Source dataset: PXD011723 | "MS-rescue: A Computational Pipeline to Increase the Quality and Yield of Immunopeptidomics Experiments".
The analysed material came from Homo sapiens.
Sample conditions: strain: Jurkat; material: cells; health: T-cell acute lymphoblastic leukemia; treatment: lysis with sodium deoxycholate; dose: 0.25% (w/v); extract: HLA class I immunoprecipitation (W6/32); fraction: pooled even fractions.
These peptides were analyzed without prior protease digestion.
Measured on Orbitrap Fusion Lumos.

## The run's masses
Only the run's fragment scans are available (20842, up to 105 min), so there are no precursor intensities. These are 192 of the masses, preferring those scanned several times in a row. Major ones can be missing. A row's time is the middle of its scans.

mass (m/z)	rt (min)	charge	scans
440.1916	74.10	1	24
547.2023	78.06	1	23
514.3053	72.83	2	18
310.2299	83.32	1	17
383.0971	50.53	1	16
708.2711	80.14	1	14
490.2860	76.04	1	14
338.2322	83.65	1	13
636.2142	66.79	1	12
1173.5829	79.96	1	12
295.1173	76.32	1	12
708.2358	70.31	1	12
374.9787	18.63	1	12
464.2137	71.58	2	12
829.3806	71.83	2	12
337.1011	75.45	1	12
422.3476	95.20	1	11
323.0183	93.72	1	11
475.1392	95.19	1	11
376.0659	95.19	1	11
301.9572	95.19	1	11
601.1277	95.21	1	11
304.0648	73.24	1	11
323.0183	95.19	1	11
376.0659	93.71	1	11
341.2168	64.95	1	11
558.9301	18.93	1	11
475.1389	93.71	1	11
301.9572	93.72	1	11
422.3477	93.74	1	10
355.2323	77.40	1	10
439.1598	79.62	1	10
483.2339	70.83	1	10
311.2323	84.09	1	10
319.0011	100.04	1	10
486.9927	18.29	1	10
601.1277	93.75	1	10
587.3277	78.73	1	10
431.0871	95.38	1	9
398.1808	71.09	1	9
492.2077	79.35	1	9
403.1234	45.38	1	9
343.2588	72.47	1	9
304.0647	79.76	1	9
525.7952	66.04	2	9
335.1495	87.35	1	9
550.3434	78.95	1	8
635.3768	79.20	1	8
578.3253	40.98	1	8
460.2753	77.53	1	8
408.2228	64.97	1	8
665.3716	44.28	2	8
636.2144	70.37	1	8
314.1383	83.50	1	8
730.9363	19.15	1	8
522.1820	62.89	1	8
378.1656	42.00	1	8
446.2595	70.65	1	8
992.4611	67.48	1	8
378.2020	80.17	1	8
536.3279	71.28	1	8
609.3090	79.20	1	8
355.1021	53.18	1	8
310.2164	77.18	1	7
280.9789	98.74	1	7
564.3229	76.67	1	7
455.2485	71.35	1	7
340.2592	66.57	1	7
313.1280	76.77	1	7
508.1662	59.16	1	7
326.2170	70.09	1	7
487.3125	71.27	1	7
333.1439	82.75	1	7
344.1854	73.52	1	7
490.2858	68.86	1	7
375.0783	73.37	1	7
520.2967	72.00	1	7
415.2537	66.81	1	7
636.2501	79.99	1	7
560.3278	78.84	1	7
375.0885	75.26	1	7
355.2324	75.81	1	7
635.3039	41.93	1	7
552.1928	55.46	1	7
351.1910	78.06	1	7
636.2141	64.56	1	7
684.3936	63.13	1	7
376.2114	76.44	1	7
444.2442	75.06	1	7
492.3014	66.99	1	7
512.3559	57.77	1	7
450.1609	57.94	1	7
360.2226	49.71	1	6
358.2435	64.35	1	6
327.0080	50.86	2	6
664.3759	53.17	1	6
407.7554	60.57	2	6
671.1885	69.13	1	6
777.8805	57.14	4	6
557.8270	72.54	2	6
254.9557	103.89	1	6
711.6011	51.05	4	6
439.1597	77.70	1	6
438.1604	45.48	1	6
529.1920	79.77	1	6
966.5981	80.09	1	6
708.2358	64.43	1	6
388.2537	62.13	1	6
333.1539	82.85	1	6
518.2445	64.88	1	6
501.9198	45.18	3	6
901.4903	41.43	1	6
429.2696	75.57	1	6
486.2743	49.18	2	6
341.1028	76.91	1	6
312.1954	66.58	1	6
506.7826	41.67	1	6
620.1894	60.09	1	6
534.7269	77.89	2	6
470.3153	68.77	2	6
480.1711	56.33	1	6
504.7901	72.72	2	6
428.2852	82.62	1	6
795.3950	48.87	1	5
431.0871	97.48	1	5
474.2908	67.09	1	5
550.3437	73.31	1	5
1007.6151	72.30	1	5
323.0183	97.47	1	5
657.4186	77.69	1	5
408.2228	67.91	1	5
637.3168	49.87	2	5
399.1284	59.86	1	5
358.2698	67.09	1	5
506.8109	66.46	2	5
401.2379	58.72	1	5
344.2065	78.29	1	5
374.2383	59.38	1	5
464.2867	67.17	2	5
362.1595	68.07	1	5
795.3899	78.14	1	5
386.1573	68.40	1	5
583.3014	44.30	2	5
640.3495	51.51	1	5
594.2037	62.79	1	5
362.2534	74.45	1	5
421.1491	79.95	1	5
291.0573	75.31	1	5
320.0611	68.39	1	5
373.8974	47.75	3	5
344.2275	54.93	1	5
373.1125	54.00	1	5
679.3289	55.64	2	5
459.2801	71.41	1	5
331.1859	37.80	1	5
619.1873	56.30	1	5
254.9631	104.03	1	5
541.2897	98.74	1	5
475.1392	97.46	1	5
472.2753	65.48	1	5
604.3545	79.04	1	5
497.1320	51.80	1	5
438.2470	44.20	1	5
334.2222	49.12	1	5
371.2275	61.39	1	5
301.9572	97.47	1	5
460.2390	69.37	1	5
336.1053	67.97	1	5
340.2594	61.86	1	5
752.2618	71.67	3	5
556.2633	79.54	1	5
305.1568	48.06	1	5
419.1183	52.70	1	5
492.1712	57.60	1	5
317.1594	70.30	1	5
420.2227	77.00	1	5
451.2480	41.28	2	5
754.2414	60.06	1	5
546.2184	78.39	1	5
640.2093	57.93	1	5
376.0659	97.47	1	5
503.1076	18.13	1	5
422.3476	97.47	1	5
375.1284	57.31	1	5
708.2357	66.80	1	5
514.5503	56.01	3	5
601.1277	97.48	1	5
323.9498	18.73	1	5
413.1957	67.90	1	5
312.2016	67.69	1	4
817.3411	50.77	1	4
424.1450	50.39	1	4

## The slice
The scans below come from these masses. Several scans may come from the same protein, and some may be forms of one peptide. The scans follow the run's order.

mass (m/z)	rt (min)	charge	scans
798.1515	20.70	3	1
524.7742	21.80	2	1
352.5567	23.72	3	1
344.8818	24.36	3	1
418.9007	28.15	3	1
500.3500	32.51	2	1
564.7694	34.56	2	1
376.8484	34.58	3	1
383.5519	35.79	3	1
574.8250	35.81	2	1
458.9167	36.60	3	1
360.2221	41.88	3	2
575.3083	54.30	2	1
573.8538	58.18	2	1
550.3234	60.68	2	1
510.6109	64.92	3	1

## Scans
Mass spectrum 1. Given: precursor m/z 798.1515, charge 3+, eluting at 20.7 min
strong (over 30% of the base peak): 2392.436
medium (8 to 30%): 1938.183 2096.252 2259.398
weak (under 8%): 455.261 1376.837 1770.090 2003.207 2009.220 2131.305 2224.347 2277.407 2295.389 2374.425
Likeliest peptide: PAKSAPAPKKGSKKAVTKVQKKD (fairly high, 90%)
Fragment matches: 1770.09 -> y16; 1938.18 -> y18; 2009.22 -> y19; 2096.25 -> y20; 2224.35 -> y21; 2295.39 -> y22; 455.26 -> b5; 1376.84 -> b14; 2003.21 -> b20; 2131.31 -> b21; 2259.40 -> b22; 2392.44 -> p

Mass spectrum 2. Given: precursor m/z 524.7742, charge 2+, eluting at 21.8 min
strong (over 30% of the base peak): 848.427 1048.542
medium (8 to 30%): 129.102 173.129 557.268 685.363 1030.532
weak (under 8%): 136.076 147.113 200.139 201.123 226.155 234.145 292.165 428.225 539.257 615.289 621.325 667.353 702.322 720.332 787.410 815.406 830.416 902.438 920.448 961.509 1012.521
Likeliest peptide: SLYKEGHSK (high, 99%)
Fragment matches: 147.11 -> y1; 234.15 -> y2; 428.23 -> y4; 557.27 -> y5; 685.36 -> y6; 848.43 -> y7; 961.51 -> y8; 201.12 -> b2; 621.33 -> b5; 815.41 -> b7; 902.44 -> b8; 129.10 -> y1-H2O; 539.26 -> y5-H2O; 667.35 -> y6-H2O; 830.42 -> y7-H2O; 173.13 -> a2; 787.41 -> a7; 1048.54 -> p; 292.17 -> int. YK; 136.08 -> immonium Y

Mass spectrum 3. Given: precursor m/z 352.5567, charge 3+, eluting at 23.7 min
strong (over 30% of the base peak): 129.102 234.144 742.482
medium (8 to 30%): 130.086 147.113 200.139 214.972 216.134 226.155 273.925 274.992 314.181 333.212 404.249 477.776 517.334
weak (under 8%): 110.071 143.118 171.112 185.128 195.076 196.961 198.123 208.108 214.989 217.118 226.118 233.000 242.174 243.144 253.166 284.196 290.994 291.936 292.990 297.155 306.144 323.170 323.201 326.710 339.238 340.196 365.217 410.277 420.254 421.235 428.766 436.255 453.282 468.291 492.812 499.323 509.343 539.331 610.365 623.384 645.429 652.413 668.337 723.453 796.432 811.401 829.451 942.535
Likeliest peptide: AKNPKIAVSK (high, 99%)
Fragment matches: 147.11 -> y1; 234.14 -> y2; 333.21 -> y3; 404.25 -> y4; 517.33 -> y5; 645.43 -> y6; 742.48 -> y7; 428.77 -> y8++; 492.81 -> y9++; 200.14 -> b2; 314.18 -> b3; 539.33 -> b5; 652.41 -> b6; 326.71 -> b6++; 723.45 -> b7; 129.10 -> y1-H2O; 130.09 -> y1-NH3; 216.13 -> y2-H2O; 217.12 -> y2-NH3; 499.32 -> y5-H2O; 420.25 -> y8-NH3++; 297.16 -> b3-NH3; 143.12 -> int. AV-CO; 171.11 -> int. AV; 185.13 -> int. IA; 226.16 -> int. PK; 243.14 -> int. KN; 284.20 -> int. IAV; 339.24 -> int. PKI; 340.20 -> int. KNP; 410.28 -> int. PKIA; 453.28 -> int. NPKI; 468.29 -> int. KNPK; 509.34 -> int. PKIAV

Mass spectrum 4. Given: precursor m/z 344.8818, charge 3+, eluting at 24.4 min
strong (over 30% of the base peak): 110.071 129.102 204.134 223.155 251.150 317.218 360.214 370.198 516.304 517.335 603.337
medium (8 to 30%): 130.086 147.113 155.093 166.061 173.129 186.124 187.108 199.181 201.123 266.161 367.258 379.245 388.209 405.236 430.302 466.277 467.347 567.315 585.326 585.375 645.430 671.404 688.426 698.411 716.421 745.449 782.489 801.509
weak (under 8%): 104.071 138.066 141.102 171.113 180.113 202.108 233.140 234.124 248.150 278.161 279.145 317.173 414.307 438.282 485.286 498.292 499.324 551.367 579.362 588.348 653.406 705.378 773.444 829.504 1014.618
Likeliest peptide: HIHKSLIGK (high, 99%)
Fragment matches: 147.11 -> y1; 204.13 -> y2; 317.22 -> y3; 430.30 -> y4; 517.34 -> y5; 645.43 -> y6; 782.49 -> y7; 251.15 -> b2; 388.21 -> b3; 516.30 -> b4; 603.34 -> b5; 716.42 -> b6; 829.50 -> b7; 129.10 -> y1-H2O; 130.09 -> y1-NH3; 186.12 -> y2-H2O; 187.11 -> y2-NH3; 499.32 -> y5-H2O; 233.14 -> b2-H2O; 370.20 -> b3-H2O; 498.29 -> b4-H2O; 585.33 -> b5-H2O; 698.41 -> b6-H2O; 223.16 -> a2; 360.21 -> a3; 688.43 -> a6; 801.51 -> a7; 171.11 -> int. IG; 173.13 -> int. SL-CO; 201.12 -> int. SL; 266.16 -> int. HK; 379.25 -> int. IHK; 466.28 -> int. IHKS; 110.07 -> immonium H

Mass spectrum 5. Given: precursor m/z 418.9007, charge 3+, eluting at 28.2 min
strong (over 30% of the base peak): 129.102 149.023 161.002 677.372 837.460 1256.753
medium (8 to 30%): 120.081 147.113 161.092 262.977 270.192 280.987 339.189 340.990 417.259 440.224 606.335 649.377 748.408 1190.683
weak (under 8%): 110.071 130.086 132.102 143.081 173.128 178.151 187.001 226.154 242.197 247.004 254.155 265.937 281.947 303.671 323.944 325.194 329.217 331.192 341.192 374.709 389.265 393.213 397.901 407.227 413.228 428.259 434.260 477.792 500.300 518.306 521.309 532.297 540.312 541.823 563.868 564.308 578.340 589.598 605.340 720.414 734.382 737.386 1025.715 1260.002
Likeliest peptide: RLFTSEKM(ox)VK (fairly high, 90%)
Fragment matches: 147.11 -> y1; 393.21 -> y3; 521.31 -> y4; 737.39 -> y6; 270.19 -> b2; 417.26 -> b3; 518.31 -> b4; 605.34 -> b5; 734.38 -> b6; 129.10 -> y1-H2O; 130.09 -> y1-NH3; 329.22 -> y3-CH4SO; 500.30 -> b4-H2O; 242.20 -> a2; 389.27 -> a3; 413.23 -> p-NH3+++; 120.08 -> immonium F

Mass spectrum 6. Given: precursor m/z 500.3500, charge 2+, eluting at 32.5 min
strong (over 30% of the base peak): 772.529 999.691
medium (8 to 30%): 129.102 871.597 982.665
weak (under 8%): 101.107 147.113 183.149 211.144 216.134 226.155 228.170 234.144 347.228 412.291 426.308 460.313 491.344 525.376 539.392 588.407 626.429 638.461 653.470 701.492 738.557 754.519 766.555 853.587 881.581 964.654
Likeliest peptide: KVAIKIISK (high, 99%)
Fragment matches: 147.11 -> y1; 234.14 -> y2; 347.23 -> y3; 460.31 -> y4; 588.41 -> y5; 701.49 -> y6; 772.53 -> y7; 871.60 -> y8; 228.17 -> b2; 412.29 -> b4; 653.47 -> b6; 766.56 -> b7; 853.59 -> b8; 129.10 -> y1-H2O; 216.13 -> y2-H2O; 754.52 -> y7-H2O; 211.14 -> b2-NH3; 101.11 -> a1; 738.56 -> a7; 491.34 -> p-H2O++; 999.69 -> p; 426.31 -> int. AIKI

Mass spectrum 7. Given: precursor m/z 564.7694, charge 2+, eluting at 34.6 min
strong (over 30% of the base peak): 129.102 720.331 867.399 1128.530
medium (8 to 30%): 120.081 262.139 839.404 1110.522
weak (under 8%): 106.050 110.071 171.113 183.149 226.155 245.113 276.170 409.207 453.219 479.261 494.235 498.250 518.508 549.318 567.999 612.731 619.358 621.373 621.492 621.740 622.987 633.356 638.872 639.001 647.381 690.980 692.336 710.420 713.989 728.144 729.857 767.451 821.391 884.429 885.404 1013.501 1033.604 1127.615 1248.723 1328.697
Likeliest peptide: SRYSPEFKD (high, 99%)
Fragment matches: 262.14 -> y2; 409.21 -> y3; 885.40 -> y7; 494.24 -> b4; 720.33 -> b6; 867.40 -> b7; 498.25 -> b8++; 245.11 -> y2-NH3; 692.34 -> a6; 839.40 -> a7; 1128.53 -> p; 120.08 -> immonium F

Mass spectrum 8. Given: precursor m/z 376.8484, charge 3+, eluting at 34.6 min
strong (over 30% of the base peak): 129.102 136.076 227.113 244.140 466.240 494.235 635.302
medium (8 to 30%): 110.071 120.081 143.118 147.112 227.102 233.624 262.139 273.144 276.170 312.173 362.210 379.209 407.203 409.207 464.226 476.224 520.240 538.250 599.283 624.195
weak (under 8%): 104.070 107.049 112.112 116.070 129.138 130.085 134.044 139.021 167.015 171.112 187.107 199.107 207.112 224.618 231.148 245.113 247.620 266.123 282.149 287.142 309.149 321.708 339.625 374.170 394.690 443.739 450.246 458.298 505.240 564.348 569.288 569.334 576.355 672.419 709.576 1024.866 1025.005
The same neutral mass as scan 7, at another charge and at about the same time. The peaks in common include that scan's b4, y2 and y3.
Likeliest peptide: SRYSPEFKD (high, 99%)
Fragment matches: 134.04 -> y1; 262.14 -> y2; 409.21 -> y3; 538.25 -> y4; 635.30 -> y5; 244.14 -> b2; 407.20 -> b3; 494.24 -> b4; 247.62 -> b4++; 245.11 -> y2-NH3; 520.24 -> y4-H2O; 309.15 -> y5-H2O++; 227.11 -> b2-NH3; 476.22 -> b4-H2O; 287.14 -> b5-H2O++; 379.21 -> a3; 466.24 -> a4; 199.11 -> int. PE-CO; 227.10 -> int. PE; 276.17 -> int. FK; 374.17 -> int. PEF; 120.08 -> immonium F; 136.08 -> immonium Y

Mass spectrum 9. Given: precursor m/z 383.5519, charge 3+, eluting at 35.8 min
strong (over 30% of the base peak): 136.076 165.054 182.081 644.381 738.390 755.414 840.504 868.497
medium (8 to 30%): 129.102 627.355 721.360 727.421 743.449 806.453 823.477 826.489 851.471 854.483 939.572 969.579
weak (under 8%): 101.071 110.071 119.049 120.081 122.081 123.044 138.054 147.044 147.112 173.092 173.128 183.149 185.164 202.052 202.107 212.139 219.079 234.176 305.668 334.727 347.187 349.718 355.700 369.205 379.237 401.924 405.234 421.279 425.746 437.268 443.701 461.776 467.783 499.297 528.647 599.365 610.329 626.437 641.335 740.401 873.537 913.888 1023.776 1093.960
Likeliest peptide: KVRDQQLVY (high, 99%)
Fragment matches: 182.08 -> y1; 499.30 -> b4; 627.36 -> b5; 755.41 -> b6; 868.50 -> b7; 610.33 -> b5-NH3; 305.67 -> b5-NH3++; 738.39 -> b6-NH3; 369.21 -> b6-H2O++; 851.47 -> b7-NH3; 425.75 -> b7-H2O++; 599.37 -> a5; 727.42 -> a6; 840.50 -> a7; 101.07 -> immonium Q; 136.08 -> immonium Y

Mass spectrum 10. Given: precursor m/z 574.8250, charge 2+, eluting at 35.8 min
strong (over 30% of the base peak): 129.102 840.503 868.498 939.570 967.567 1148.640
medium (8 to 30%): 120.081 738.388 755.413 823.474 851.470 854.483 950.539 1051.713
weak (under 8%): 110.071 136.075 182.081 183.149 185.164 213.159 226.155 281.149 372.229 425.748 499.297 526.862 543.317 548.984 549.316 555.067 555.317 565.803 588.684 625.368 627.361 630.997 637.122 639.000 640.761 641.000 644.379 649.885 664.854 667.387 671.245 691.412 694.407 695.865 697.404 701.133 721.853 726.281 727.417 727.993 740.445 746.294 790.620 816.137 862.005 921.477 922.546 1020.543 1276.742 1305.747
The same neutral mass as scan 9, at another charge and at about the same time. The peaks in common include that scan's b4, b5, b6, b7 and y1.
Likeliest peptide: KVRDQQLVY (high, 99%)
Fragment matches: 182.08 -> y1; 281.15 -> y2; 921.48 -> y7; 1020.54 -> y8; 499.30 -> b4; 627.36 -> b5; 755.41 -> b6; 868.50 -> b7; 967.57 -> b8; 738.39 -> b6-NH3; 851.47 -> b7-NH3; 425.75 -> b7-H2O++; 950.54 -> b8-NH3; 727.42 -> a6; 840.50 -> a7; 939.57 -> a8; 1148.64 -> p; 185.16 -> int. LV-CO; 213.16 -> int. LV; 136.08 -> immonium Y

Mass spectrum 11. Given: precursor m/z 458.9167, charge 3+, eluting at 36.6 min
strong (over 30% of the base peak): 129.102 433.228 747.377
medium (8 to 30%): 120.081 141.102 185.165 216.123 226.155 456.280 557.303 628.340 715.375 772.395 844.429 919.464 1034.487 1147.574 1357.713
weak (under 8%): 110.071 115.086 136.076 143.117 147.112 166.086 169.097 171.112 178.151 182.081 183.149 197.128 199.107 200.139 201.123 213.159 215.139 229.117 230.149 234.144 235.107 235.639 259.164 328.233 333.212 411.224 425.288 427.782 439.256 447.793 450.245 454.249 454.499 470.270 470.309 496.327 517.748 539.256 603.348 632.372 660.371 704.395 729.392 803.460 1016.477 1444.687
Likeliest peptide: KVIDFGSASHVSK (high, 99%)
Fragment matches: 147.11 -> y1; 234.14 -> y2; 333.21 -> y3; 470.27 -> y4; 235.64 -> y4++; 557.30 -> y5; 628.34 -> y6; 715.38 -> y7; 772.40 -> y8; 919.46 -> y9; 1034.49 -> y10; 517.75 -> y10++; 1147.57 -> y11; 456.28 -> b4; 603.35 -> b5; 660.37 -> b6; 129.10 -> y1-H2O; 1016.48 -> y10-H2O; 439.26 -> b4-NH3; 729.39 -> b7-H2O; 632.37 -> a6; 110.07 -> immonium H; 120.08 -> immonium F

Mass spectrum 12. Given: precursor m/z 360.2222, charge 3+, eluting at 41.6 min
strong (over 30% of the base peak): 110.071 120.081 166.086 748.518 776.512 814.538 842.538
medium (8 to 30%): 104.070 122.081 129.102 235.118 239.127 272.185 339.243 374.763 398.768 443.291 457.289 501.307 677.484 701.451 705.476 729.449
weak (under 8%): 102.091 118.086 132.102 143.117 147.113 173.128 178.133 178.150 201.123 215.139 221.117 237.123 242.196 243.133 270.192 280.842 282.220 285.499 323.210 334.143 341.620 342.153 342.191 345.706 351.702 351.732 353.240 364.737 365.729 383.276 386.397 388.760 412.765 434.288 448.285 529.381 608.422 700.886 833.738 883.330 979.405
Likeliest peptide: HPKRPLLAF (medium, 75%); or another sequence or form (very low, 25%)
Fragment matches: 166.09 -> y1; 237.12 -> y2; 235.12 -> b2; 729.45 -> b6; 842.54 -> b7; 457.29 -> b8++; 501.31 -> b4-H2O; 412.77 -> b7-H2O++; 448.29 -> b8-H2O++; 701.45 -> a6; 814.54 -> a7; 705.48 -> int. PKRPLL; 110.07 -> immonium H; 120.08 -> immonium F

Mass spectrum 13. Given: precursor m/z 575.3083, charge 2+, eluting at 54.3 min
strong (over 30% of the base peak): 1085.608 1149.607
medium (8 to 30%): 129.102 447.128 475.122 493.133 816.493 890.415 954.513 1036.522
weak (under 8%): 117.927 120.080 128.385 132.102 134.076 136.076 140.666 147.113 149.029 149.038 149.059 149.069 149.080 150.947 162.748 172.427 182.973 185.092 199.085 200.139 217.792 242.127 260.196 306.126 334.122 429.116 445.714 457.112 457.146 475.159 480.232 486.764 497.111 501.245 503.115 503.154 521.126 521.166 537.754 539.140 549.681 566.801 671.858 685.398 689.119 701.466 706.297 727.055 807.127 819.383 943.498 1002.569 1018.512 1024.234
Likeliest peptide: M(ox)WDTRIAKL (high, 99%)
Fragment matches: 132.10 -> y1; 260.20 -> y2; 701.47 -> y6; 816.49 -> y7; 1002.57 -> y8; 334.12 -> b2; 706.30 -> b5; 819.38 -> b6; 890.42 -> b7; 445.71 -> b7++; 1018.51 -> b8; 954.51 -> b8-CH4SO; 501.25 -> b8-NH3++; 306.13 -> a2; 566.80 -> p-NH3++; 1149.61 -> p

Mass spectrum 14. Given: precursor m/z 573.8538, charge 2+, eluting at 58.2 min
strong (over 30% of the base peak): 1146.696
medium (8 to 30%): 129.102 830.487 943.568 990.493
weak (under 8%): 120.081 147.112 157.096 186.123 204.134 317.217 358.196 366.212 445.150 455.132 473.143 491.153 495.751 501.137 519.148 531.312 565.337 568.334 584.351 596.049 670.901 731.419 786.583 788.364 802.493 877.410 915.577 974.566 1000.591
Likeliest peptide: RLSNIFVIGK (high, 99%)
Fragment matches: 147.11 -> y1; 204.13 -> y2; 317.22 -> y3; 584.35 -> b5; 731.42 -> b6; 366.21 -> b6++; 830.49 -> b7; 943.57 -> b8; 1000.59 -> b9; 129.10 -> y1-H2O; 186.12 -> y2-H2O; 802.49 -> a7; 915.58 -> a8; 565.34 -> p-NH3++; 1146.70 -> p; 120.08 -> immonium F

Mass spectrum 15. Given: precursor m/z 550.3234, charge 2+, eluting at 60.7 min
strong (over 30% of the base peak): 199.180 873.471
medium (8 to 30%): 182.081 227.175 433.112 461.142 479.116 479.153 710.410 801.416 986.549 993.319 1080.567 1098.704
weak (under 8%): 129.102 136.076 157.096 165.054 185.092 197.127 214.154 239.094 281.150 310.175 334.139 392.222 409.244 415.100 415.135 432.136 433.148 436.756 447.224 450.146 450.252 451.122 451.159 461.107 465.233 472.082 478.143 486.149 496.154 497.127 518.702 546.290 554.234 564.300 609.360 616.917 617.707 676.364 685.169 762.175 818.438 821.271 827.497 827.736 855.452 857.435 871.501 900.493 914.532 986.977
Likeliest peptide: IIYTSIVYK (high, 99%)
Fragment matches: 310.18 -> y2; 409.24 -> y3; 609.36 -> y5; 710.41 -> y6; 873.47 -> y7; 986.55 -> y8; 227.18 -> b2; 129.10 -> y1-H2O; 855.45 -> y7-H2O; 199.18 -> a2; 465.23 -> int. IYTS; 136.08 -> immonium Y

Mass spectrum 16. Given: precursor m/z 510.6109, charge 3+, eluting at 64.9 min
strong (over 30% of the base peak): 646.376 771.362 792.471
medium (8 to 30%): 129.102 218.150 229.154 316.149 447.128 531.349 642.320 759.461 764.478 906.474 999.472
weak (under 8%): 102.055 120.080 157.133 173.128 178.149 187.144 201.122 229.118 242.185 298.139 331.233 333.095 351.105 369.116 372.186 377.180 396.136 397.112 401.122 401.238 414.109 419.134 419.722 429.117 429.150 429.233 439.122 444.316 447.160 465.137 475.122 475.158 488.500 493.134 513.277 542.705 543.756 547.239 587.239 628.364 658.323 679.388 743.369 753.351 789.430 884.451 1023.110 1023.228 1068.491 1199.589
Likeliest peptide: AIRGDEELDSLIKA (high, 99%)
Fragment matches: 218.15 -> y2; 331.23 -> y3; 444.32 -> y4; 531.35 -> y5; 646.38 -> y6; 759.46 -> y7; 513.28 -> b5; 642.32 -> b6; 771.36 -> b7; 884.45 -> b8; 999.47 -> b9; 543.76 -> b10++; 1199.59 -> b11; 201.12 -> y2-NH3; 628.36 -> y6-H2O; 753.35 -> b7-H2O; 377.18 -> b7-H2O++; 1068.49 -> b10-H2O; 157.13 -> a2; 743.37 -> a7; 229.12 -> int. LD; 242.19 -> int. IK; 298.14 -> int. LDS-H2O; 316.15 -> int. LDS; 429.23 -> int. LDSL; 102.06 -> immonium E

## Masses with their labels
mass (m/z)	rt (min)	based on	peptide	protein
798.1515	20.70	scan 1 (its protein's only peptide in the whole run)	PAKSAPAPKKGSKKAVTKVQKKD	H2BC18 (rests on one peptide)
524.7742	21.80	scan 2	SLYKEGHSK	CHD4 (or a close relative)
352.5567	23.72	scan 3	AKNPKIAVSK	CHD4
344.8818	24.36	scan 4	HIHKSLIGK	H2AZ1 (or a close relative)
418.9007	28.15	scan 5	RLFTSEKM(ox)VK	ASPM
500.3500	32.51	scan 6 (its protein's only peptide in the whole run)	KVAIKIISK	CHEK2 (rests on one peptide)
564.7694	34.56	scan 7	SRYSPEFKD	MRPS7
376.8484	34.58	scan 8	SRYSPEFKD	MRPS7
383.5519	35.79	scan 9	KVRDQQLVY	ANAPC2
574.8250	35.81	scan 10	KVRDQQLVY	ANAPC2
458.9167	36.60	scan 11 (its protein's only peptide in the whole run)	KVIDFGSASHVSK	HIPK1 (or a close relative) (rests on one peptide)
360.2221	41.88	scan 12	HPKRPLLAF (uncertain)	-
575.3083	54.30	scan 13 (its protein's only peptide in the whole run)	M(ox)WDTRIAKL	GINS2 (rests on one peptide)
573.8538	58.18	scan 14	RLSNIFVIGK	RPS4X
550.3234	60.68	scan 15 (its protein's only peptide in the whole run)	IIYTSIVYK	MALT1 (rests on one peptide)
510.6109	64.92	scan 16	AIRGDEELDSLIKA	H2AZ1 (or a close relative)

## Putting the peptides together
- Scans 2 and 3: 2 peptides of Chromodomain-helicase-DNA-binding protein 4 (CHD4, Q14839). These scans cover residues 191-200 and 767-775 of its 1912 residues. 1 of the peptides could also come from a close relative.
- Scans 4 and 16: 2 peptides of Histone H2A.Z (H2AZ1, P0C0S5). These scans cover residues 90-103 and 113-121 of its 128 residues. Each could also come from a close relative.